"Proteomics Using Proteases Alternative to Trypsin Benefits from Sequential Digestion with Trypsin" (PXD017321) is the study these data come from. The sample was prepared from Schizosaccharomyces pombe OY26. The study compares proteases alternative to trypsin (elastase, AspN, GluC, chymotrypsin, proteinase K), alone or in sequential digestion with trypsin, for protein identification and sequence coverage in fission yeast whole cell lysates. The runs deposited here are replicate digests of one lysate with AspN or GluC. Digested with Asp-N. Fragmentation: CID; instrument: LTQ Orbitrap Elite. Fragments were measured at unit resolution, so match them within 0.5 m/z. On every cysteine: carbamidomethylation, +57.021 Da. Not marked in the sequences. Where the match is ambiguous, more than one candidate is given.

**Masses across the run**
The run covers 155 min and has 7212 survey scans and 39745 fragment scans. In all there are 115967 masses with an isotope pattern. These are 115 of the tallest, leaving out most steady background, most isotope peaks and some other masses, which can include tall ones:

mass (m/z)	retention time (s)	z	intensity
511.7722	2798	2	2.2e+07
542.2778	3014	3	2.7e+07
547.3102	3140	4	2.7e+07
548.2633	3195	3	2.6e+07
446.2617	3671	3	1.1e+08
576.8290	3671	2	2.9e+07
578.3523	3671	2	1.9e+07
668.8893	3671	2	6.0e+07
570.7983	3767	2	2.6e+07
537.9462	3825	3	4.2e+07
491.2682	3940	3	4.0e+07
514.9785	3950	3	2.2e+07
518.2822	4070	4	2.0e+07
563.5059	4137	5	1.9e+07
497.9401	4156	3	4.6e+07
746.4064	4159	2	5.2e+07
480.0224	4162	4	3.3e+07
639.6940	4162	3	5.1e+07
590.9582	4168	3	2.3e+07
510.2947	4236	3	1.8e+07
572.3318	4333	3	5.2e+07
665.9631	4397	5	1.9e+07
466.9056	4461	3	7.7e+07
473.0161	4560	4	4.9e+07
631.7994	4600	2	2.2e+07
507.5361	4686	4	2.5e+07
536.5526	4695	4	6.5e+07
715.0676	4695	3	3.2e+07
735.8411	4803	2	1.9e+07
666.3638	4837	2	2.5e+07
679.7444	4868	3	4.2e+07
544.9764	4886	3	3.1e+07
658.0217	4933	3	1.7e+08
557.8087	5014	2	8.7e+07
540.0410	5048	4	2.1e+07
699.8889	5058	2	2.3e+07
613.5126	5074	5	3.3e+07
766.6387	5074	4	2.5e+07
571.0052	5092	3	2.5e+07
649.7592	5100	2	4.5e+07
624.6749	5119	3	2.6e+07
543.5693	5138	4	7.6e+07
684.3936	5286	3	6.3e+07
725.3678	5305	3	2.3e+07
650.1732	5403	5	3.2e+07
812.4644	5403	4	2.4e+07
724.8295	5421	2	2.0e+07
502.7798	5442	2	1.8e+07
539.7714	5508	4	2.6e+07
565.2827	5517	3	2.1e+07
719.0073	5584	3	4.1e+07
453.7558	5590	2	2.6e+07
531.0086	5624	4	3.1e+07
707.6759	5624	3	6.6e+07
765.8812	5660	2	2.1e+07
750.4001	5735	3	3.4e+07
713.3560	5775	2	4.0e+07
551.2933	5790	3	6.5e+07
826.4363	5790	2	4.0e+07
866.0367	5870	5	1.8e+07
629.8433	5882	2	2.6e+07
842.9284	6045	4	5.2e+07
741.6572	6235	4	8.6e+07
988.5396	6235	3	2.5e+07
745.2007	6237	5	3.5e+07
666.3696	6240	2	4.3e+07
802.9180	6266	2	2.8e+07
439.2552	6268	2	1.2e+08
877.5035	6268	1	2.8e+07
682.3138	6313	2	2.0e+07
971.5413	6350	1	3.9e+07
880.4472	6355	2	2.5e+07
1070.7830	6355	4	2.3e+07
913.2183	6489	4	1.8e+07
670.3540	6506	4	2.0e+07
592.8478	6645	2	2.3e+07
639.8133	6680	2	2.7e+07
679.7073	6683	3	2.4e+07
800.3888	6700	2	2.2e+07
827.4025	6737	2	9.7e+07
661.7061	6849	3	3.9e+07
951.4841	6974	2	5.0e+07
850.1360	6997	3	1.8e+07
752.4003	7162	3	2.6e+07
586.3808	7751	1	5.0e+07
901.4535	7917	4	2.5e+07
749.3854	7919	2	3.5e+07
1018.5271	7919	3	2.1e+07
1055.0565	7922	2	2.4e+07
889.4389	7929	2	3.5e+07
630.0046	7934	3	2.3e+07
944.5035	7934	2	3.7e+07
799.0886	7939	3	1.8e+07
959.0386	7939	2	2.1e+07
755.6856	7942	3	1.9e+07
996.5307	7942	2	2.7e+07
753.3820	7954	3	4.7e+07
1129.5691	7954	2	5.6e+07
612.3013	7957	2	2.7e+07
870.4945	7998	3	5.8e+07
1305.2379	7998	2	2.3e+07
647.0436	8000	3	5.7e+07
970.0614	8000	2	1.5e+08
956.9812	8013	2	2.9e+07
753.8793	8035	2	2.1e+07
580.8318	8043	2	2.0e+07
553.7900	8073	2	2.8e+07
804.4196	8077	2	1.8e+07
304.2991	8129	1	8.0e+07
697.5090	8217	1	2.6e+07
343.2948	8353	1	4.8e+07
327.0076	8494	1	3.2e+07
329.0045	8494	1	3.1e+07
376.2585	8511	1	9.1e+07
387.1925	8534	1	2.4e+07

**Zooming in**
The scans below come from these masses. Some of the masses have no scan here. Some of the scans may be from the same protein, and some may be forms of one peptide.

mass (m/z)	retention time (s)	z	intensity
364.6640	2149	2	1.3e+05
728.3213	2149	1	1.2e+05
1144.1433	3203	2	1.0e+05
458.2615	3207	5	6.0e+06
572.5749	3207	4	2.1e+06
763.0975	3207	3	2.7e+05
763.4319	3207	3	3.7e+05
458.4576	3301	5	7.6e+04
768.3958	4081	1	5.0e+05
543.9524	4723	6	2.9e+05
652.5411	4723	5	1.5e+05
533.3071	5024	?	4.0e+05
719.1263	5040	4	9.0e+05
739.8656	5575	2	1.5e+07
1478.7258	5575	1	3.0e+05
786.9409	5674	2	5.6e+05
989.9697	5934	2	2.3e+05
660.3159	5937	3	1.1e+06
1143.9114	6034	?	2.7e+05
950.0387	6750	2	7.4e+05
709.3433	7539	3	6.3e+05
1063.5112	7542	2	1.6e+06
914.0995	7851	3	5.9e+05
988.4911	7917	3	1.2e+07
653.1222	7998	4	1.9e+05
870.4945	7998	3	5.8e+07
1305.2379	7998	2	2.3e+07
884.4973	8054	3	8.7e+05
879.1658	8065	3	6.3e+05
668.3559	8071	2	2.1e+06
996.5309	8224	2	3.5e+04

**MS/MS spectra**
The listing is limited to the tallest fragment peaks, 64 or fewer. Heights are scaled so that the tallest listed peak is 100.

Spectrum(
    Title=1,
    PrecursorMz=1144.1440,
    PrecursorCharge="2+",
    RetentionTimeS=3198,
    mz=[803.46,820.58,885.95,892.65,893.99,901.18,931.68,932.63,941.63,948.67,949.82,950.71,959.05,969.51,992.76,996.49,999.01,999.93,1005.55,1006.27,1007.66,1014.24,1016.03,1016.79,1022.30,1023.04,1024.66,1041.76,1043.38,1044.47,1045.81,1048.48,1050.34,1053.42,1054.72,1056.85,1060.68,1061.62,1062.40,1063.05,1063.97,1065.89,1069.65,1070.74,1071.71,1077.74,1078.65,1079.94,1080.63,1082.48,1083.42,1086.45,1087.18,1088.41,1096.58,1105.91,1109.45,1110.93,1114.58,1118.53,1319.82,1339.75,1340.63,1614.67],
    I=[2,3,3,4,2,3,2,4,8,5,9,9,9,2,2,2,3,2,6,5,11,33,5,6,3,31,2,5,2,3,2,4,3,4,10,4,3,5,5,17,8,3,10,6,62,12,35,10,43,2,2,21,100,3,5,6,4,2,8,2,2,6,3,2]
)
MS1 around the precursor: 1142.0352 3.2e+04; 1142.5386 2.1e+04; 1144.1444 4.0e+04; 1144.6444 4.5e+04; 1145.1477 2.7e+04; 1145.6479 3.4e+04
Interpreted peaks:
948.67 y7
1077.74 y8 +E
969.51 b8
1082.48 b9 +I
1339.75 b11 +QE
931.68 y7-NH3
1060.68 y8-NH3
941.63 a8
1054.72 a9
1340.63 b11 iso1
Putative peptide: DSRLVNHFIQEFKRKNKK - 90%
From: Probable heat shock protein ssa2 (ssa2, O59855)

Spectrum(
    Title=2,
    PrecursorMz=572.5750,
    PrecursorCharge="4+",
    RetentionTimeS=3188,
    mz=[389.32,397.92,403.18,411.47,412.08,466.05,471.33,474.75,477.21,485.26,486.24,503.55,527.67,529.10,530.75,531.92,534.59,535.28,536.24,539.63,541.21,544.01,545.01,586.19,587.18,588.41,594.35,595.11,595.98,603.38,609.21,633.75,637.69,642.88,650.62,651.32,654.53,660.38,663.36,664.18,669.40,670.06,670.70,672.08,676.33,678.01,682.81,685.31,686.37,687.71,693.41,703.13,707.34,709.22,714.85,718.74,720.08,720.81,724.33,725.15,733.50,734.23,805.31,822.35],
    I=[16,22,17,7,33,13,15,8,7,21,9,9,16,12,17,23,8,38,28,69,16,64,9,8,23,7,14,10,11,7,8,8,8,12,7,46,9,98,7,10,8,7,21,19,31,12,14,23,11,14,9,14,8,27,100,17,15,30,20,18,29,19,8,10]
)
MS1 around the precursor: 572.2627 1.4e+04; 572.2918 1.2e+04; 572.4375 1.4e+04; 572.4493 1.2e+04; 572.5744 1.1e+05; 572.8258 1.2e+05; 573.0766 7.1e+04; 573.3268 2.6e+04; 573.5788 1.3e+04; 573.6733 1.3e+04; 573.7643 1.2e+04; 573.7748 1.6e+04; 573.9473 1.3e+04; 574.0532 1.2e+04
Interpreted peaks:
389.32 y3 +NKK
603.38 y9^2
660.38 y10^2 +I
733.50 y11^2 +F
535.28 y12^3 +H
685.31 b6
822.35 b7 +H
412.08 b7^2
714.85 b17^3
686.37 b6 iso1
Putative peptide: DSRLVNHFIQEFKRKNKK - 99%
From: Probable heat shock protein ssa2 (ssa2, O59855)

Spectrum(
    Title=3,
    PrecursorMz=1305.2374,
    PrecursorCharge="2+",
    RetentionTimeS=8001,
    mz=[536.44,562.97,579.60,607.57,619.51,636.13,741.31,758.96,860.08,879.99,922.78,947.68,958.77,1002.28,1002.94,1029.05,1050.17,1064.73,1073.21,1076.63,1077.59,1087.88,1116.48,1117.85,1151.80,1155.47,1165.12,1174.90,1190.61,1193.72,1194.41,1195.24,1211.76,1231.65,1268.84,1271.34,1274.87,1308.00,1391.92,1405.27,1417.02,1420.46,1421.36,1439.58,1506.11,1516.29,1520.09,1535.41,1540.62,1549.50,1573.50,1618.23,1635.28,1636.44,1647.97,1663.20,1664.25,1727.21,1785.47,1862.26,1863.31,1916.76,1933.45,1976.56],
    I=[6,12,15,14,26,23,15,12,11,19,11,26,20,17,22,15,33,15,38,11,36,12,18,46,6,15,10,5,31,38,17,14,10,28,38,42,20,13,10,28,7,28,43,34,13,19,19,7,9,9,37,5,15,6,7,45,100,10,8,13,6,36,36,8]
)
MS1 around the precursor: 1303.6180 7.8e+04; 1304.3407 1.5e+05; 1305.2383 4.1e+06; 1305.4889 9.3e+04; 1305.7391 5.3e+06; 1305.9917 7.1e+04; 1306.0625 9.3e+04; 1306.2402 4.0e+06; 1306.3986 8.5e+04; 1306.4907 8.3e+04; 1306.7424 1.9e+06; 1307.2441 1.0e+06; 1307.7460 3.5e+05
Interpreted peaks:
536.44 y5
607.57 y6 +A
947.68 y10
1076.63 y11 +E
1190.61 y12 +N
1417.02 y14 +II
1193.72 b12
1663.20 b16
1002.28 b20^2
1174.90 y23-H2O^2
1391.92 a14
Putative peptide: DAGLIAGLNVLRIINEPTAAAIAYGL - 90%
From: Probable heat shock protein ssa2 (ssa2, O59855) (or a close relative)

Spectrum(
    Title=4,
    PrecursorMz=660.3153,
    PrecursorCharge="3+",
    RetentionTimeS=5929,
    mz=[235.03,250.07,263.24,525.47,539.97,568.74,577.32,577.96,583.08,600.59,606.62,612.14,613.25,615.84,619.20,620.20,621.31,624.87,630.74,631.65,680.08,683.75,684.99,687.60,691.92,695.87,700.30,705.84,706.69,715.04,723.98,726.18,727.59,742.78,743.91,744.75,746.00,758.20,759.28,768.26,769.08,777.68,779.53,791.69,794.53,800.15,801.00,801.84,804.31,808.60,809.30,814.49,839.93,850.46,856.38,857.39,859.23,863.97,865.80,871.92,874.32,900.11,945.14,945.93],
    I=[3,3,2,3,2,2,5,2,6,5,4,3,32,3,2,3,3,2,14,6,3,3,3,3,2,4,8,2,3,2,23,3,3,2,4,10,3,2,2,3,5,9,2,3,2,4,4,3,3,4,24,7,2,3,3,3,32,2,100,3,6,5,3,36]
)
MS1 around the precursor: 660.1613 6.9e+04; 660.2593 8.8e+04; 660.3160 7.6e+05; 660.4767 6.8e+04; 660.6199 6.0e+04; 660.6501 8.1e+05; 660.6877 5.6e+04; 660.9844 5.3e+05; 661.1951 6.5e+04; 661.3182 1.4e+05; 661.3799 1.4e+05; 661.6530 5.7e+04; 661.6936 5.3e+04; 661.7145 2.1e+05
Interpreted peaks:
250.07 y2 +CA
621.31 y5 +EEL
777.68 y13^2
859.23 y14^2 +Y
263.24 b2 +DF
744.75 b12^2
809.30 b13^2 +E
865.80 b14^2 +L
945.93 b15^2 +C
630.74 b15^3
Putative peptide: DFYTSITRARFEELCA - 99%
From: Probable heat shock protein ssa2 (ssa2, O59855) (or a close relative)

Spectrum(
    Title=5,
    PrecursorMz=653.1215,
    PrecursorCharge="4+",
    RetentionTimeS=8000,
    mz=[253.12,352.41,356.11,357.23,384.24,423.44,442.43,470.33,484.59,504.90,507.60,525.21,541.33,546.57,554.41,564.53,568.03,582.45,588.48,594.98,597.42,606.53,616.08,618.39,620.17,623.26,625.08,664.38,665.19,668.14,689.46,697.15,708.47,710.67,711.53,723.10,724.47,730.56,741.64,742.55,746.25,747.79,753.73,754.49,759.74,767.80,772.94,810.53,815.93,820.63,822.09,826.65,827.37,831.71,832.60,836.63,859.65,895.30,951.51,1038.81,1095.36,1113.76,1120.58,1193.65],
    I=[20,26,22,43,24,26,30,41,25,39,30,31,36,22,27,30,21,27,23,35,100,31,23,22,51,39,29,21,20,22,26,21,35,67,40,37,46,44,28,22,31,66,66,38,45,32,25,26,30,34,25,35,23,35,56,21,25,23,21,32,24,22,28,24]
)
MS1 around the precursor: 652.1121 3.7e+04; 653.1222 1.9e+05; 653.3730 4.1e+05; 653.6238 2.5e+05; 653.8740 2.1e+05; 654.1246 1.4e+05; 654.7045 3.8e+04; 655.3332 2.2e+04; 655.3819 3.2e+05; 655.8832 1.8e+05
Interpreted peaks:
352.41 y3 +YGL
423.44 y4 +A
357.23 b4
470.33 b5 +I
541.33 b6 +A
1193.65 b12
597.42 b12^2
710.67 b14^2 +II
767.80 b15^2 +N
Putative peptide: DAGLIAGLNVLRIINEPTAAAIAYGL - 90%
From: Probable heat shock protein ssa2 (ssa2, O59855) (or a close relative)

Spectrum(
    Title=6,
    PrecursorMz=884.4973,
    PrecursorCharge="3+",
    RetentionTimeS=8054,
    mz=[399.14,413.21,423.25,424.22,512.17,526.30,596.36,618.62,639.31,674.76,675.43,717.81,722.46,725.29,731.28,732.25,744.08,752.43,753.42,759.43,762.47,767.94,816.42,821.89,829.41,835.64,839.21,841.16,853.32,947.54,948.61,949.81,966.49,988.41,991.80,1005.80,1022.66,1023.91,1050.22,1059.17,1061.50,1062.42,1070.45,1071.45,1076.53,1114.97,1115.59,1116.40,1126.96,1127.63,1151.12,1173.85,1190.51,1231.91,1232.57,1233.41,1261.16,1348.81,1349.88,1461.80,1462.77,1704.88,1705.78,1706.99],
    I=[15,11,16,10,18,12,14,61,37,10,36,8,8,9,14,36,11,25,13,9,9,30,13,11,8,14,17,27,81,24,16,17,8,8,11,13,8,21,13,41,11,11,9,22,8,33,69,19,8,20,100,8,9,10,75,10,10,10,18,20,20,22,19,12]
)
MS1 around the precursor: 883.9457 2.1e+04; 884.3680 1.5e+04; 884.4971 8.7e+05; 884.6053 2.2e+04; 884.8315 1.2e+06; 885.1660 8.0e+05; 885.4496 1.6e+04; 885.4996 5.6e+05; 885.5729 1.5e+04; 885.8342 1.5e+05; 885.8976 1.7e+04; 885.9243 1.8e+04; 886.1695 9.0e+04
Relative to scan 3, the neutral mass is about 42.01 Da heavier. The peaks in common include scan 3's y10, y11 and y12. Shifted by that mass: scan 3's b16 to 1704.88.
Interpreted peaks:
423.25 y4
947.54 y10
1076.53 y11 +E
1190.51 y12 +N
949.81 y18^2
1070.45 y21^2 +AGL
1127.63 y22^2 +I
399.14 b4
512.17 b5 +I
966.49 b10
618.62 b12^2 +LR
1348.81 b13 +I
674.76 b13^2
1461.80 b14 +I
1704.88 b16 +NE
853.32 b16^2
1115.59 b22^2
1151.12 b23^2 +A
1232.57 b24^2 +Y
1261.16 b25^2 +G
722.46 b14-H2O^2
731.28 b14^2 or y8-H2O
1061.50 b11-H2O or y21-H2O^2
948.61 y10 iso1
1462.77 b14 iso1
1705.78 b16 iso1
Putative peptide: (+42.01)-DAGLIAGLNVLRIINEPTAAAIAYGL - 75%
From: Probable heat shock protein ssa2 (ssa2, O59855) (or a close relative), if the peptide is right

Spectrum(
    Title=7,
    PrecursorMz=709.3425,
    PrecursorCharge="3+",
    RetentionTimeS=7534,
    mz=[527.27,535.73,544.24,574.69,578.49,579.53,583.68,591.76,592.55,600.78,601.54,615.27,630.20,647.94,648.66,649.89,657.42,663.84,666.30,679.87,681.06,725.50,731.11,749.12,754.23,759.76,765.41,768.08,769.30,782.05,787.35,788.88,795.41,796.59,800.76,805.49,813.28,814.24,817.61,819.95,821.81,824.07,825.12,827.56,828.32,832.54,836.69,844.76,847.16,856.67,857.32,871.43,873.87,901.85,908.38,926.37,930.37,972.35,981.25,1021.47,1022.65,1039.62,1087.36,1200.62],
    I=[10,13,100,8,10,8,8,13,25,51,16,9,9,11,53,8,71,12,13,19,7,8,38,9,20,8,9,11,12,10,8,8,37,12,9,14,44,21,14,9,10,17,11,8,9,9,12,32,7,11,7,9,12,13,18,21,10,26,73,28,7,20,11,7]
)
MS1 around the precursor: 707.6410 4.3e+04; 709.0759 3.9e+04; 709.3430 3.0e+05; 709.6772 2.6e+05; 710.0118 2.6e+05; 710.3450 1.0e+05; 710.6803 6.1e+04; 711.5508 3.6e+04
Interpreted peaks:
666.30 y7
813.28 y8 +F
926.37 y9 +I
1039.62 y10 +L
787.35 b7
1087.36 b10 +SNV
544.24 b10^2
1200.62 b11 +L
600.78 b11^2
657.42 b12^2 +I
731.11 b13^2 +F
844.76 b15^2 +DL
901.85 b17^2 +GG
930.37 b18^2 +G
981.25 b19^2 +T
908.38 y9-H2O
769.30 b7-H2O
857.32 b8-NH3
814.24 y8 iso1
Putative peptide: DRSNQGESNVLIFDLGGGTF - 99%
From: Probable heat shock protein ssa2 (ssa2, O59855)

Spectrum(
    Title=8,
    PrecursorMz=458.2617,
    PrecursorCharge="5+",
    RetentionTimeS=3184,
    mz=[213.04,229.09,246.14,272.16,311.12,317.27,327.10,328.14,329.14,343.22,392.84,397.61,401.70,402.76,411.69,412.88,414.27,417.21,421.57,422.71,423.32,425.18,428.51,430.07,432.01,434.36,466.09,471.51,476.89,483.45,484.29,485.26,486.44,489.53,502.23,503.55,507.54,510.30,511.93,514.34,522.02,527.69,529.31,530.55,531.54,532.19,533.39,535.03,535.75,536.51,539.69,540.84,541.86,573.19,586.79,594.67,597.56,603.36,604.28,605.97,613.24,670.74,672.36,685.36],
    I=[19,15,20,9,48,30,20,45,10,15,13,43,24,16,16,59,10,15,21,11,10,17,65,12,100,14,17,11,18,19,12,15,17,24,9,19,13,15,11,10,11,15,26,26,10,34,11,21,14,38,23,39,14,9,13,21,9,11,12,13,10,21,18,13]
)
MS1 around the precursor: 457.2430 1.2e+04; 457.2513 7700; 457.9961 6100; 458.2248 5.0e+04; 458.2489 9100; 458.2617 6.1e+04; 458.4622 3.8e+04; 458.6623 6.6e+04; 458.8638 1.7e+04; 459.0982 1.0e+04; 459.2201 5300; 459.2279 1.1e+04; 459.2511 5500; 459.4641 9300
Interpreted peaks:
603.36 y9^2
685.36 b6
Putative peptide: DSRLVNHFIQEFKRKNKK - 90%
From: Probable heat shock protein ssa2 (ssa2, O59855)

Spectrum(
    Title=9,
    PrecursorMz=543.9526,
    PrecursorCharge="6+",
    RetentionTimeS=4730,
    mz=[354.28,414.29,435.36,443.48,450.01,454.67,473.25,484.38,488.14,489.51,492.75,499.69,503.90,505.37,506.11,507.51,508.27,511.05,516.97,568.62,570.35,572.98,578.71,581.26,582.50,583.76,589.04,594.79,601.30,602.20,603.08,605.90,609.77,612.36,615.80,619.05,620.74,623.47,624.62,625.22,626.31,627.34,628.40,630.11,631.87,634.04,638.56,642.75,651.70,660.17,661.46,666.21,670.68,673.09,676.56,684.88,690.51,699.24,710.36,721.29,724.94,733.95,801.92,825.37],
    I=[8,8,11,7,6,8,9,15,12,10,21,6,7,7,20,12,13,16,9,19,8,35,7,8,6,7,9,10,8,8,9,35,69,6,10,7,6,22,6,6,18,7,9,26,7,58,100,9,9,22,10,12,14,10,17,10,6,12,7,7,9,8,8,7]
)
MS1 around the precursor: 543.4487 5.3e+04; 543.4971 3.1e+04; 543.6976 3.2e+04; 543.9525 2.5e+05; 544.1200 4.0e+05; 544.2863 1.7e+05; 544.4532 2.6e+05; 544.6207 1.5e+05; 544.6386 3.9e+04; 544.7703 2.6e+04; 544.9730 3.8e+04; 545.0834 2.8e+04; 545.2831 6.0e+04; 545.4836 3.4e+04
Interpreted peaks:
572.98 y13^3
354.28 b3 +DTH
581.26 b6 +LGG
710.36 b7 +E
825.37 b8 +D
Putative peptide: DTHLGGEDFDSRLVNHFIQEFKRKNKK - 99%
From: Probable heat shock protein ssa2 (ssa2, O59855)

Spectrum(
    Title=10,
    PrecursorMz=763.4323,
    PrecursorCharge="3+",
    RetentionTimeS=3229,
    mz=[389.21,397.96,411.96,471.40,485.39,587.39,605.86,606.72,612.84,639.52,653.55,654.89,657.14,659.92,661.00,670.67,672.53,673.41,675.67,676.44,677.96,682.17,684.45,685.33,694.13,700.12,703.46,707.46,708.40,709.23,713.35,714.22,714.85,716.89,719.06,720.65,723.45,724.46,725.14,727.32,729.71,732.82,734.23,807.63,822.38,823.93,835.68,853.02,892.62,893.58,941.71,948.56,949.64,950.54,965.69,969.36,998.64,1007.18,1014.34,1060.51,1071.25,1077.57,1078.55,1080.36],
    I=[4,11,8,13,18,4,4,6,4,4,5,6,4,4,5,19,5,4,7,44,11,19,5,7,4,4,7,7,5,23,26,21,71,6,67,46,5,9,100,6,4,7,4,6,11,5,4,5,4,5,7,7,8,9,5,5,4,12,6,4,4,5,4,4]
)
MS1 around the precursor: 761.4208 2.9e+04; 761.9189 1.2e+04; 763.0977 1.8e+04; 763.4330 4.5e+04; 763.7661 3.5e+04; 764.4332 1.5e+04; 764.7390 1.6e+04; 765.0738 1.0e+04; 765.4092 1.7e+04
Interpreted peaks:
389.21 y3 +NKK
948.56 y7
659.92 y10^2 +IQE
725.14 y17^3
685.33 b6
822.38 b7 +H
969.36 b8 +F
485.39 b8^2
670.67 b11^2 +IQE
1007.18 b16^2
714.85 b17^3 +K
724.46 y11-H2O^2
Putative peptide: DSRLVNHFIQEFKRKNKK isolated at M+1 - 99%
From: Probable heat shock protein ssa2 (ssa2, O59855)

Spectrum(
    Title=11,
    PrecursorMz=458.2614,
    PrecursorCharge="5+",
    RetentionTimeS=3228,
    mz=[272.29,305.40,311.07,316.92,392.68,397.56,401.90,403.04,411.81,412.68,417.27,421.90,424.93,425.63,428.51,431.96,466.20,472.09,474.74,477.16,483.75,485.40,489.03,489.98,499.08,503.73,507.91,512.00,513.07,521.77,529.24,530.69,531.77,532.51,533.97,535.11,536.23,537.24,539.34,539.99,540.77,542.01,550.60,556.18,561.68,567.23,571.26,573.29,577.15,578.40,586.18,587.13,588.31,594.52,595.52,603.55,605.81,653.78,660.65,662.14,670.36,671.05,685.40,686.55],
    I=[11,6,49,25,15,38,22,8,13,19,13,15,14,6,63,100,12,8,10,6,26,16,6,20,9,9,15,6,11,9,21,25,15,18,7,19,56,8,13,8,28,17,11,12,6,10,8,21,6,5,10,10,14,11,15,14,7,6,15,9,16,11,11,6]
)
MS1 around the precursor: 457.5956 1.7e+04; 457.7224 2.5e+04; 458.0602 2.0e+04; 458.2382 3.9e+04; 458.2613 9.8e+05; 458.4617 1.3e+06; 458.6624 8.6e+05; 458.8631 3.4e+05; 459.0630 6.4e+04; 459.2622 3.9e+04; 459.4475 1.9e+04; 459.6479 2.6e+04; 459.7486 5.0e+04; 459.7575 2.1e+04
Interpreted peaks:
603.55 y9^2
472.09 b4
571.26 b5 +V
685.40 b6 +N
605.81 b10^2
670.36 b11^2 +E
686.55 b6 iso1
Putative peptide: DSRLVNHFIQEFKRKNKK - 90%
From: Probable heat shock protein ssa2 (ssa2, O59855)

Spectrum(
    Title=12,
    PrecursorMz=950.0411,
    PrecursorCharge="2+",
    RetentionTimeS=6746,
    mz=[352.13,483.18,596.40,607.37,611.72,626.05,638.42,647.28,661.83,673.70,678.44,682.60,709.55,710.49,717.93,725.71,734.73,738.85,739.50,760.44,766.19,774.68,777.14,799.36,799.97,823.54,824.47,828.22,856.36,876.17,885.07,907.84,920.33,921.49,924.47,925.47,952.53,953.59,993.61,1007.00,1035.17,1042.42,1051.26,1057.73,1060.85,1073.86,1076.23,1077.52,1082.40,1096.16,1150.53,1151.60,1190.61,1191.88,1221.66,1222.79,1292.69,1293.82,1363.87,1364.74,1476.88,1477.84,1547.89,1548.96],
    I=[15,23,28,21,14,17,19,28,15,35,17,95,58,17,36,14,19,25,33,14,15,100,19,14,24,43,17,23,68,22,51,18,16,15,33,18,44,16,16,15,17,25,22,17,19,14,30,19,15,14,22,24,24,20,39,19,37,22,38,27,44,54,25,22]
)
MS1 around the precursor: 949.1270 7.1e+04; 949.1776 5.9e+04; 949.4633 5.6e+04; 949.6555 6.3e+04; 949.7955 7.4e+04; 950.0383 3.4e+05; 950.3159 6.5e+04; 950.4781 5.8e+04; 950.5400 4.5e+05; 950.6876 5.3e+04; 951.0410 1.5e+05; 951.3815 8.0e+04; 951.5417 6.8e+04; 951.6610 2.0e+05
Relative to scan 3, the neutral mass is about 710.39 Da lighter. Shared peaks include that scan's y6 and y12. Shifted by that mass: that scan's b12 to 483.18 (b4 here), b16 to 952.53 (b8 here).
Interpreted peaks:
352.13 y3 +YGL
607.37 y6 +AIA
678.44 y7 +A
1190.61 y12
483.18 b4
596.40 b5 +I
709.55 b6 +I
823.54 b7 +N
952.53 b8 +E
1150.53 b10 +PT
1221.66 b11 +A
1292.69 b12 +A
1363.87 b13 +A
682.60 b13^2
1476.88 b14 +I
1547.89 b15 +A
774.68 b15^2
710.49 b6 iso1
824.47 b7 iso1
953.59 b8 iso1
1222.79 b11 iso1
1293.82 b12 iso1
1364.74 b13 iso1
1548.96 b15 iso1
Putative peptide: NVLRIINEPTAAAIAYGL - 99%
From: Probable heat shock protein ssa2 (ssa2, O59855) (or a close relative)

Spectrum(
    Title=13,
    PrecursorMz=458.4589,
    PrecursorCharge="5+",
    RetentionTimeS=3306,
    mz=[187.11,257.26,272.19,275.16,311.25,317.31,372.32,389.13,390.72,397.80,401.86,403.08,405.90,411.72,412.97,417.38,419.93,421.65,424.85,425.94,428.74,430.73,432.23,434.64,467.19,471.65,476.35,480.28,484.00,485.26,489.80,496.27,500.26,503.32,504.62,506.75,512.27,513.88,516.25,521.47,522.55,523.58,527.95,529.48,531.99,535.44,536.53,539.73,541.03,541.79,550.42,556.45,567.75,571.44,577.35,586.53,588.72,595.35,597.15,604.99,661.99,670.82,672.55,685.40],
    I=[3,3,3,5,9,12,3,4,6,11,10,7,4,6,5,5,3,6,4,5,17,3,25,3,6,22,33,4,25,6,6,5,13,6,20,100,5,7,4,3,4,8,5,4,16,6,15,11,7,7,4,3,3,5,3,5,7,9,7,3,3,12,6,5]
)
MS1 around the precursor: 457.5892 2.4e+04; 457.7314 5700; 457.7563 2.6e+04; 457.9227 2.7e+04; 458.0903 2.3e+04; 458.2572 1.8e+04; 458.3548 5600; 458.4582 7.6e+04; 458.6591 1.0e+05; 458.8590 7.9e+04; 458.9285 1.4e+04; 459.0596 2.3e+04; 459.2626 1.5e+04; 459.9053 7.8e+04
Interpreted peaks:
275.16 y2 +KK
401.86 y6^2
571.44 b5
685.40 b6 +N
670.82 b11^2
500.26 y4-H2O
476.35 b8-H2O^2
Putative peptide: DSRLVNHFIQEFKRKN(+0.98)KK - 45%; or DSRLVNHFIQEFKR(+0.98)KNKK - 25%; or DSRLVNHFIQ(+0.98)EFKRKNKK - 25%
These differ only in where the modification sits.
From: Probable heat shock protein ssa2 (ssa2, O59855)

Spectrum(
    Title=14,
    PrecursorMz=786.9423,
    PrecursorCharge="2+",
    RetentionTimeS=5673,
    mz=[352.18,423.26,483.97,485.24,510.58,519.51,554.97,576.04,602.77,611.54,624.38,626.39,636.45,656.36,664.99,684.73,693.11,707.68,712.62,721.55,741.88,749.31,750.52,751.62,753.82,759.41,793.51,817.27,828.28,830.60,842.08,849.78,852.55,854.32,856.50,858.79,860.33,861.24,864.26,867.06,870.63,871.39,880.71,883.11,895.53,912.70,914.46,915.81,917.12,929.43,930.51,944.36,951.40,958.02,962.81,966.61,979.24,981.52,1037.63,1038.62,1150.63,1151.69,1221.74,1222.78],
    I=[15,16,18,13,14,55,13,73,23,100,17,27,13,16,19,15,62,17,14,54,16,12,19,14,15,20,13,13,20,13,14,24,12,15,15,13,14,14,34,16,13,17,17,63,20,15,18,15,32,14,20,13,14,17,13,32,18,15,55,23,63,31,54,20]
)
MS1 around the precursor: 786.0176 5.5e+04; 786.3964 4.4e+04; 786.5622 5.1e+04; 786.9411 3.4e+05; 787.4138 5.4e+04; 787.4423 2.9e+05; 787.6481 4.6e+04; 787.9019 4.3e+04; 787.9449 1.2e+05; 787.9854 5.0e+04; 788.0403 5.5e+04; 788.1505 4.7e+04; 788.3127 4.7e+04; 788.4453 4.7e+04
Against scan 12, the neutral mass is about 326.20 Da lighter. Shared peaks include that scan's y3. Moved by the same mass, divided by the ion's charge: that scan's b8 to 626.39 (b5 here), b11 to 895.53 (b8 here), b12 to 966.61 (b9 here), b13 to 1037.63 (b10 here), b13^2 to 519.51 (b10^2 here).
Interpreted peaks:
352.18 y3 +YGL
423.26 y4 +A
749.31 y8
626.39 b5
895.53 b8 +PTA
966.61 b9 +A
1037.63 b10 +A
519.51 b10^2
1150.63 b11 +I
576.04 b11^2
1221.74 b12 +A
611.54 b12^2
693.11 b13^2 +Y
721.55 b14^2 +G
1038.62 b10 iso1
1151.69 b11 iso1
1222.78 b12 iso1
Putative peptide: RIINEPTAAAIAYGL - 99%
From: Probable heat shock protein ssa2 (ssa2, O59855) (or a close relative)

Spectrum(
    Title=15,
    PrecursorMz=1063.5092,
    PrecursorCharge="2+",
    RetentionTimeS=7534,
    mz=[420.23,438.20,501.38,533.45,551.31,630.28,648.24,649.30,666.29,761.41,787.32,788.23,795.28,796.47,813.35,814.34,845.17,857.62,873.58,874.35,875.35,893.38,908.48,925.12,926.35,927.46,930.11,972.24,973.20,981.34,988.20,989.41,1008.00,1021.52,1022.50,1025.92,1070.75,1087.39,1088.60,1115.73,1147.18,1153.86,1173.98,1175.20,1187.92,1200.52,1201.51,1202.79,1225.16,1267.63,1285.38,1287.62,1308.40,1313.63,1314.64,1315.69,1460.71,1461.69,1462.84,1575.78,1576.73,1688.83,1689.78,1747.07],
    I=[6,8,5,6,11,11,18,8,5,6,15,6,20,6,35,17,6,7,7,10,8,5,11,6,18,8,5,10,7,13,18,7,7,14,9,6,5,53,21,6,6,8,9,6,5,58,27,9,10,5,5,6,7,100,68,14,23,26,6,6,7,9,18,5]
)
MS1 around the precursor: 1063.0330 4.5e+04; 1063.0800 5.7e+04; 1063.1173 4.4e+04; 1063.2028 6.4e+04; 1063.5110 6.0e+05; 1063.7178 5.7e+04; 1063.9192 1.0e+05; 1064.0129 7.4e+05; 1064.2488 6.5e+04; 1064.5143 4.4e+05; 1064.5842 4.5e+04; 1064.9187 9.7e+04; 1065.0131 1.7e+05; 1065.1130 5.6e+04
Same neutral mass as scan 7, at another charge and at about the same time. Recurring here: scan 7's b7, b10, b11, y7, y8 and y9.
Interpreted peaks:
438.20 y5
551.31 y6 +L
666.29 y7 +D
813.35 y8 +F
926.35 y9 +I
787.32 b7
874.35 b8 +S
988.20 b9 +N
1087.39 b10 +V
1200.52 b11 +L
1313.63 b12 +I
1460.71 b13 +F
1575.78 b14 +D
1688.83 b15 +L
420.23 y5-H2O
648.24 y7-H2O
795.28 y8-H2O
908.48 y9-H2O
1021.52 y10-H2O
630.28 a6
649.30 y7-H2O iso1
788.23 b7 iso1
796.47 y8-H2O iso1
814.34 y8 iso1
927.46 y9 iso1
1022.50 y10-H2O iso1
1201.51 b11 iso1
1314.64 b12 iso1
1461.69 b13 iso1
Putative peptide: DRSNQGESNVLIFDLGGGTF - 99%
From: Probable heat shock protein ssa2 (ssa2, O59855)

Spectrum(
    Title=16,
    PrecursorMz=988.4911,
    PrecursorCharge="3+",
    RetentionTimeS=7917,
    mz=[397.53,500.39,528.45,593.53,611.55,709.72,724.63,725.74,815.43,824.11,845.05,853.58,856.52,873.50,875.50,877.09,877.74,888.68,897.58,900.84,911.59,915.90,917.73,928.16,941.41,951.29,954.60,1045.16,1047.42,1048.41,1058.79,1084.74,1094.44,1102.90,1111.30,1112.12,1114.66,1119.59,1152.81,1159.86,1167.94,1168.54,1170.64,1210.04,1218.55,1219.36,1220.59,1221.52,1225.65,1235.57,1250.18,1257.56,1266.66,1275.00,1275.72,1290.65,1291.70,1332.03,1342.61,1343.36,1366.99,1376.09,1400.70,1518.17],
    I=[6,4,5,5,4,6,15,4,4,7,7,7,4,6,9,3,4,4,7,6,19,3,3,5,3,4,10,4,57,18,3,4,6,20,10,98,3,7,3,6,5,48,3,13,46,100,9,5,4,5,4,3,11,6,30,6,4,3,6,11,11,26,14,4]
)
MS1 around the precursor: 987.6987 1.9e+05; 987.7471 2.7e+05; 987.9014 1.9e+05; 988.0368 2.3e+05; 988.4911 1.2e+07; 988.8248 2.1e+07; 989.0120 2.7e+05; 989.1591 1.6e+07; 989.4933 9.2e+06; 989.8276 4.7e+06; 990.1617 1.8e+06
Interpreted peaks:
875.50 y8
1047.42 y10 +GD
1219.36 y12 +TA
1290.65 y13 +A
709.72 y14^2 +K
824.11 y16^2 +EV
897.58 y17^2 +F
1111.30 y21^2
1168.54 y22^2 +I
1218.55 y23^2 +T
528.45 b5
1170.64 b11
1045.16 b20^2
1400.70 y14-H2O
1366.99 y26-NH3^2
1102.90 y21-H2O^2 or y21-NH3^2
1210.04 y23-NH3^2 or y23-H2O^2
1048.41 y10 iso1
1291.70 y13 iso1
Putative peptide: DVSLLTIEEGIFEVKATAGDTHLGGEDF - 99%
From: Probable heat shock protein ssa2 (ssa2, O59855) (or a close relative)

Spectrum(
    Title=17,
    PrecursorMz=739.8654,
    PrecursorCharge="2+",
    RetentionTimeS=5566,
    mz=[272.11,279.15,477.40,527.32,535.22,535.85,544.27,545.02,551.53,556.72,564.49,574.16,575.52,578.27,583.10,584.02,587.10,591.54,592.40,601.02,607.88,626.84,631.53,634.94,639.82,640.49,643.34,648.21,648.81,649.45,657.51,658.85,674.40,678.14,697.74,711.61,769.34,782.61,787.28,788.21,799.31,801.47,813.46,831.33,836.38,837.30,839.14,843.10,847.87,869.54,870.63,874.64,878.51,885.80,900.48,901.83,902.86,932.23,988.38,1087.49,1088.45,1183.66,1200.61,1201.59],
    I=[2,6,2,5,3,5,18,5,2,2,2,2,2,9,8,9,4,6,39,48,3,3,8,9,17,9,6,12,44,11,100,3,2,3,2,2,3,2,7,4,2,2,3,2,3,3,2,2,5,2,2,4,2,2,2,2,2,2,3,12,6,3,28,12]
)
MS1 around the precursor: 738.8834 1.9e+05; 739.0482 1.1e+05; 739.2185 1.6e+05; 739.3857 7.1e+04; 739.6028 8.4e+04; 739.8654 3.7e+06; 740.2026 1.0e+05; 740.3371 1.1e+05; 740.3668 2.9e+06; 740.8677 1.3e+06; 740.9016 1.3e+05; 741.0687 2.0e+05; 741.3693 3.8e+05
Compared with scan 15, this peptide measures about 647.29 Da lighter. The peaks in common include that scan's b7, b9, b10 and b11. Shifted by that mass: that scan's y9 to 279.15 (y2 here).
Interpreted peaks:
279.15 y2 +IF
878.51 y8
272.11 b2 +DR
787.28 b7
988.38 b9 +SN
1087.49 b10 +V
544.27 b10^2
1200.61 b11 +L
601.02 b11^2
657.51 b12^2 +I
674.40 y6-H2O
583.10 b5-H2O
769.34 b7-H2O
788.21 b7 iso1
1088.45 b10 iso1
1201.59 b11 iso1
Putative peptide: DRSNQGESNVLIF - 99%
From: Probable heat shock protein ssa2 (ssa2, O59855)

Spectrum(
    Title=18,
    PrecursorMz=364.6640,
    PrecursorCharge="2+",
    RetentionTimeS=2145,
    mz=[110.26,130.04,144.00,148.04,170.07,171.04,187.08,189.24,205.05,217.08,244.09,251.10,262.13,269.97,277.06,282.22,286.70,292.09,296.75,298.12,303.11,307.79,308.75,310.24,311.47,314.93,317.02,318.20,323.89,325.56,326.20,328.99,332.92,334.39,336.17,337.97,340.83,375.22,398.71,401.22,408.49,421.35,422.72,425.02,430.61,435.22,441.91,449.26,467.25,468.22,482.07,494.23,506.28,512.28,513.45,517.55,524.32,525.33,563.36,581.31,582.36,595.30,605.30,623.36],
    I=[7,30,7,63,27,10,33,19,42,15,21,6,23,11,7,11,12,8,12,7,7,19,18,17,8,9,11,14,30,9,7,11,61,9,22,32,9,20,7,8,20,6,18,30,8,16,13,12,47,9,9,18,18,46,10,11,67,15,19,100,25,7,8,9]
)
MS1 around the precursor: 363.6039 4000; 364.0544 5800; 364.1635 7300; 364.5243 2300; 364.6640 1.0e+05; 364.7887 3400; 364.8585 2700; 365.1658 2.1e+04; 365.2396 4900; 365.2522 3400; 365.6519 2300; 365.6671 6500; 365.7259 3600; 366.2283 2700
Interpreted peaks:
148.04 y1 +E
205.05 y2 +G
262.13 y3 +G
375.22 y4 +L
512.28 y5 +H
217.08 b2 +DT
467.25 b4 +HL
524.32 b5 +G
581.31 b6 +G
130.04 y1-H2O
187.08 y2-H2O
244.09 y3-H2O
494.23 y5-H2O
595.30 y6-H2O
336.17 b3-H2O
449.26 b4-H2O
506.28 b5-H2O
326.20 a3
468.22 b4 iso1
513.45 y5 iso1
525.33 b5 iso1
582.36 b6 iso1
Putative peptide: DTHLGGE - 99%
From: Probable heat shock protein ssa2 (ssa2, O59855) (or a close relative)

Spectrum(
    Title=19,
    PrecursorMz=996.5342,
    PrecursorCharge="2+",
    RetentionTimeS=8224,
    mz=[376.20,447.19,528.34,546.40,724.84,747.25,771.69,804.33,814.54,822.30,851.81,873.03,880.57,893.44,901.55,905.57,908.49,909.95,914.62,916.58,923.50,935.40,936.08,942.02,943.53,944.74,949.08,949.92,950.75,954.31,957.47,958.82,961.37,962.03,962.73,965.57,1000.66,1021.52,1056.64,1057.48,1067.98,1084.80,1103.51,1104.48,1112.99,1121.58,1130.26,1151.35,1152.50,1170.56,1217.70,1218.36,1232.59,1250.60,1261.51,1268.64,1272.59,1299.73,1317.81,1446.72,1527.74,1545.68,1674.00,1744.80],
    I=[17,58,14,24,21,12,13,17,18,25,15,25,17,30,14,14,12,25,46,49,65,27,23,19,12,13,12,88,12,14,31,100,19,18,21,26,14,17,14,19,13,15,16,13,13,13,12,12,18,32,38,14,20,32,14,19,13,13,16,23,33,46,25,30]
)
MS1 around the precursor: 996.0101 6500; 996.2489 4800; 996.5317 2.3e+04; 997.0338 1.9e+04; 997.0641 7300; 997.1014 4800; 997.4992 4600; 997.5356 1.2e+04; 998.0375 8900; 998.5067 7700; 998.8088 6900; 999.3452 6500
Interpreted peaks:
447.19 y5
546.40 y6 +V
822.30 y8 +FE
935.40 y9 +I
1121.58 y11 +EG
1250.60 y12 +E
1000.66 b9
1057.48 b10 +G
1170.56 b11 +I
1317.81 b12 +F
1446.72 b13 +E
1545.68 b14 +V
1744.80 b16 +KA
873.03 b16^2
923.50 b17^2 +T
958.82 b18^2 +A
804.33 y8-H2O
1103.51 y11-H2O
1232.59 y12-H2O
1152.50 b11-H2O
1299.73 b12-H2O
1527.74 b14-H2O
528.34 b5 or y6-H2O
1104.48 y11-H2O iso1
Putative peptide: DVSLLTIEEGIFEVKATAG - 99%
From: Probable heat shock protein ssa2 (ssa2, O59855) (or a close relative)

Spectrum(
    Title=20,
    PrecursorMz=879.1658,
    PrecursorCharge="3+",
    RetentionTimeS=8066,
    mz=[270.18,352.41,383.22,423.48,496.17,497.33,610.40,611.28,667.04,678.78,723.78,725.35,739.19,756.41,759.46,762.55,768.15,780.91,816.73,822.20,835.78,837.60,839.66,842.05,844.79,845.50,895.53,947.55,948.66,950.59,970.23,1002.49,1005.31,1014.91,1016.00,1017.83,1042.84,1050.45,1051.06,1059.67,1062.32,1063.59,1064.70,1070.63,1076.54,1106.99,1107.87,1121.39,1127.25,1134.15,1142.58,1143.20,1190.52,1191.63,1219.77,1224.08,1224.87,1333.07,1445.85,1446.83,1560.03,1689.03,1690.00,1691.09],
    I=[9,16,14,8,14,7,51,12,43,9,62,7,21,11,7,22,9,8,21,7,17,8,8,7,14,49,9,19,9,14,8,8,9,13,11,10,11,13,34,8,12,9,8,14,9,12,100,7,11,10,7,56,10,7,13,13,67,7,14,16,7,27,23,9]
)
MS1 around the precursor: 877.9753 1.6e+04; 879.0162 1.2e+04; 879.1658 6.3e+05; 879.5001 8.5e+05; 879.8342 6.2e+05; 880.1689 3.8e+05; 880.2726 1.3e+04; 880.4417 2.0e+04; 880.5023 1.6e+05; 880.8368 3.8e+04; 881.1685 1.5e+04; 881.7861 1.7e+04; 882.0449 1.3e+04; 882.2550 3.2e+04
Compared with scan 3, the neutral mass is about 26.02 Da heavier. Recurring here: that scan's y10, y11 and y12. Shifted by that mass: that scan's b12 to 1219.77, b16 to 1689.03.
Interpreted peaks:
947.55 y10
1076.54 y11 +E
1190.52 y12 +N
1070.63 y21^2
1127.25 y22^2 +I
270.18 b3 +(+26.02)-DAG
383.22 b4 +L
496.17 b5 +I
950.59 b10
1063.59 b11 +L
1219.77 b12 +R
610.40 b12^2
667.04 b13^2 +I
1445.85 b14 +I
723.78 b14^2
1560.03 b15 +N
780.91 b15^2
1689.03 b16 +E
1051.06 b21^2
1106.99 b22^2 +I
1142.58 b23^2 +A
1224.08 b24^2 +Y
1134.15 b23-NH3^2 or b23-H2O^2
948.66 y10 iso1
1064.70 b11 iso1
1191.63 y12 iso1
1690.00 b16 iso1
Putative peptide: (+26.02)-DAGLIAGLNVLRIINEPTAAAIAYGL - 75%
From: Probable heat shock protein ssa2 (ssa2, O59855) (or a close relative), if the peptide is right

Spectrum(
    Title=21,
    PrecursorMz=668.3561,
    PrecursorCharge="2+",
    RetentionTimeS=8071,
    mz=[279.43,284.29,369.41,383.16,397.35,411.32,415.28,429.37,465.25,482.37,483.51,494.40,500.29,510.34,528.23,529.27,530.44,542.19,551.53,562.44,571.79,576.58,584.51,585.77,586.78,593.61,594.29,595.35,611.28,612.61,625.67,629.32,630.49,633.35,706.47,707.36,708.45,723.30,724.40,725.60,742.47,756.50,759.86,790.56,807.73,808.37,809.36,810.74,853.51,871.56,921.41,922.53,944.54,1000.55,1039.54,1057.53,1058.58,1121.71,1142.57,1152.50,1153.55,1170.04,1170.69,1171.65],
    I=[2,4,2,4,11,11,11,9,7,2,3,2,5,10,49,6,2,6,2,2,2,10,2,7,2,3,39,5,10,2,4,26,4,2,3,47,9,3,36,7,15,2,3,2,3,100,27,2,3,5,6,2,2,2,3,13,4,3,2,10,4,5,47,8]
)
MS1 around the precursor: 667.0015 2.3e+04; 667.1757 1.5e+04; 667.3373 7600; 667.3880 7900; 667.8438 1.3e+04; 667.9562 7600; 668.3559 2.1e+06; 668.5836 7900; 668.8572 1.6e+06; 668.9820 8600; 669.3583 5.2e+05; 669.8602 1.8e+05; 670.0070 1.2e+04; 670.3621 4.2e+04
Relative to scan 19, this peptide measures about 656.36 Da lighter. Recurring here: scan 19's b9, b10 and b11. Shifted by that mass: scan 19's y11 to 465.25 (y4 here), y12 to 594.29 (y5 here).
Interpreted peaks:
465.25 y4
594.29 y5 +E
707.36 y6 +I
808.37 y7 +T
921.41 y8 +L
1121.71 y10 +SL
415.28 b4
528.23 b5 +L
629.32 b6 +T
742.47 b7 +I
871.56 b8 +E
1000.55 b9 +E
1057.53 b10 +G
1170.69 b11 +I
397.35 b4-H2O
510.34 b5-H2O
611.28 b6-H2O
724.40 b7-H2O
853.51 b8-H2O
1039.54 b10-H2O
1152.50 b11-H2O
500.29 a5
529.27 b5 iso1
595.35 y5 iso1
630.49 b6 iso1
708.45 y6 iso1
725.60 b7-H2O iso1
809.36 y7 iso1
922.53 y8 iso1
1058.58 b10 iso1
1153.55 b11-H2O iso1
1171.65 b11 iso1
Putative peptide: DVSLLTIEEGIF - 99%
From: Probable heat shock protein ssa2 (ssa2, O59855) (or a close relative)

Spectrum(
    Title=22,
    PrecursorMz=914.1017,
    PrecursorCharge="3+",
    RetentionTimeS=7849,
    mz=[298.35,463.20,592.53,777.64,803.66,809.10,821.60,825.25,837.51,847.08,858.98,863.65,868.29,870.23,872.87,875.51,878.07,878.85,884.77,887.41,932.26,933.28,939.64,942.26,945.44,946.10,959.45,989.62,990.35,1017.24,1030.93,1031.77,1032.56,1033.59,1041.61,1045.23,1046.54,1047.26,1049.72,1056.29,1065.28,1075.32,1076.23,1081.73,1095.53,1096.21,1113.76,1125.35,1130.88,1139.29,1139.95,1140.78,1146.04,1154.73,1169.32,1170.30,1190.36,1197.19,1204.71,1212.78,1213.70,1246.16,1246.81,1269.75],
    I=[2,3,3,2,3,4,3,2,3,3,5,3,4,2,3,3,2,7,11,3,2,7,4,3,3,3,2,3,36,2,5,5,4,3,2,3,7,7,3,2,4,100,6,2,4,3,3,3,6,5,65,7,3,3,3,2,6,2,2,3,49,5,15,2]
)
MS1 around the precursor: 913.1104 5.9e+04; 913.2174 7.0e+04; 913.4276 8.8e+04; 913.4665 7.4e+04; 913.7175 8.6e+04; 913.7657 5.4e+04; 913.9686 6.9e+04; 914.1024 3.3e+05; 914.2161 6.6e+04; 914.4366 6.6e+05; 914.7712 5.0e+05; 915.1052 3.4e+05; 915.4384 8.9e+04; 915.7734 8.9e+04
Against scan 4, this peptide measures about 761.36 Da heavier. Shared peaks include that scan's y14^2. Shifted by that mass, divided by the ion's charge: that scan's b14^2 to 1246.16 (b21^2 here), b15^3 to 884.77 (b22^3 here).
Interpreted peaks:
858.98 y14^2
990.35 y16^2 +DF
1046.54 y17^2 +I
1075.32 y18^2 +G
1139.95 y19^2 +E
1269.75 y21^2 +LF
463.20 b4
1246.16 b21^2
884.77 b22^3 +C
Putative peptide: DSLFEGIDFYTSITRARFEELCA - 99%
From: Probable heat shock protein ssa2 (ssa2, O59855)

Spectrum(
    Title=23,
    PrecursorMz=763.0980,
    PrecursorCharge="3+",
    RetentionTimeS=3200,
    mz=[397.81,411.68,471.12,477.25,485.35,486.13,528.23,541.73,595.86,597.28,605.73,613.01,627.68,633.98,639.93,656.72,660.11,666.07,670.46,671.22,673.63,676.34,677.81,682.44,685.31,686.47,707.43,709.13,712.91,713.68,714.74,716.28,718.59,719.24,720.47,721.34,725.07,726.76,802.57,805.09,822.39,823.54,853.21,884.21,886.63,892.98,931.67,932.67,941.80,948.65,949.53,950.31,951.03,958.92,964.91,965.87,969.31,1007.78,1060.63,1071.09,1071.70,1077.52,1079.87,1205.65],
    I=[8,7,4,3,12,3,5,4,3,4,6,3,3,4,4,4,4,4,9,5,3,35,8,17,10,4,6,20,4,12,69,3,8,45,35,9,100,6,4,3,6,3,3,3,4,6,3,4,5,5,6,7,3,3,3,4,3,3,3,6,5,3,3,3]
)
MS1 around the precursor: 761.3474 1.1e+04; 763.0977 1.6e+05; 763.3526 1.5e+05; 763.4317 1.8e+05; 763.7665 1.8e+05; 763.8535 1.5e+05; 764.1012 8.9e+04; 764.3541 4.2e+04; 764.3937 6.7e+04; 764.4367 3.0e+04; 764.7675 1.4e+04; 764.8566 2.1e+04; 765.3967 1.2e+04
The same neutral mass as scan 2, at another charge and at about the same time. The peaks in common include scan 2's b6, b7, b17^3 and y10^2.
Interpreted peaks:
948.65 y7
1205.65 y9 +QE
660.11 y10^2 +I
725.07 y17^3
685.31 b6
822.39 b7 +H
485.35 b8^2 +F
670.46 b11^2 +IQE
1071.09 b17^2
714.74 b17^3
686.47 b6 iso1
823.54 b7 iso1
Putative peptide: DSRLVNHFIQEFKRKNKK - 99%
From: Probable heat shock protein ssa2 (ssa2, O59855)

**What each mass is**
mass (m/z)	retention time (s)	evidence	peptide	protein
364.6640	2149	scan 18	DTHLGGE	ssa2 (or a close relative)
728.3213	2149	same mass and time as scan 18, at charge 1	DTHLGGE	ssa2 (or a close relative)
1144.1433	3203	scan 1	DSRLVNHFIQEFKRKNKK	ssa2
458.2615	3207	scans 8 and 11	DSRLVNHFIQEFKRKNKK	ssa2
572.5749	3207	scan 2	DSRLVNHFIQEFKRKNKK	ssa2
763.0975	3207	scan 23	DSRLVNHFIQEFKRKNKK	ssa2
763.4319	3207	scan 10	DSRLVNHFIQEFKRKNKK isolated at M+1	ssa2
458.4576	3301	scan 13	DSRLVNHFIQEFKRKN(+0.98)KK (site uncertain)	ssa2
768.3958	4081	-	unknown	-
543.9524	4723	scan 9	DTHLGGEDFDSRLVNHFIQEFKRKNKK	ssa2
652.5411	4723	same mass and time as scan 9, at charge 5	DTHLGGEDFDSRLVNHFIQEFKRKNKK	ssa2
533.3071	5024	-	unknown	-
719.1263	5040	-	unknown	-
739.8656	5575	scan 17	DRSNQGESNVLIF	ssa2
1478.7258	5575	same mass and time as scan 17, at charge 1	DRSNQGESNVLIF	ssa2
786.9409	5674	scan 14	RIINEPTAAAIAYGL	ssa2 (or a close relative)
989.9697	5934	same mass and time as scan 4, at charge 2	DFYTSITRARFEELCA	ssa2 (or a close relative)
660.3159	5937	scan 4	DFYTSITRARFEELCA	ssa2 (or a close relative)
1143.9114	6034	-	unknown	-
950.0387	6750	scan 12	NVLRIINEPTAAAIAYGL	ssa2 (or a close relative)
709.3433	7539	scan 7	DRSNQGESNVLIFDLGGGTF	ssa2
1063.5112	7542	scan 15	DRSNQGESNVLIFDLGGGTF	ssa2
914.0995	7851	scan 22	DSLFEGIDFYTSITRARFEELCA	ssa2
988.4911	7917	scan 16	DVSLLTIEEGIFEVKATAGDTHLGGEDF	ssa2 (or a close relative)
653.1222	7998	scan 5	DAGLIAGLNVLRIINEPTAAAIAYGL	ssa2 (or a close relative)
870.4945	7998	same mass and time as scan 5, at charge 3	DAGLIAGLNVLRIINEPTAAAIAYGL	ssa2 (or a close relative)
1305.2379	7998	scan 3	DAGLIAGLNVLRIINEPTAAAIAYGL	ssa2 (or a close relative)
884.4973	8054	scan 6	(+42.01)-DAGLIAGLNVLRIINEPTAAAIAYGL (uncertain)	ssa2 (or a close relative), if the peptide is right
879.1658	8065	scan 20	(+26.02)-DAGLIAGLNVLRIINEPTAAAIAYGL (uncertain)	ssa2 (or a close relative), if the peptide is right
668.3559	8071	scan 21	DVSLLTIEEGIF	ssa2 (or a close relative)
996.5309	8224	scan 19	DVSLLTIEEGIFEVKATAG	ssa2 (or a close relative)

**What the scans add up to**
- Scans 1, 2, 3, 4, 5, 7, 8, 9, 10, 11, 12, 13, 14, 15, 16, 17, 18, 19, 21, 22 and 23: 13 peptides of Probable heat shock protein ssa2 (ssa2, O59855). These scans cover residues 158-249 and 283-305 of its 647 residues. 8 of the peptides could also come from a close relative. Scans 6 and 20 may belong here too.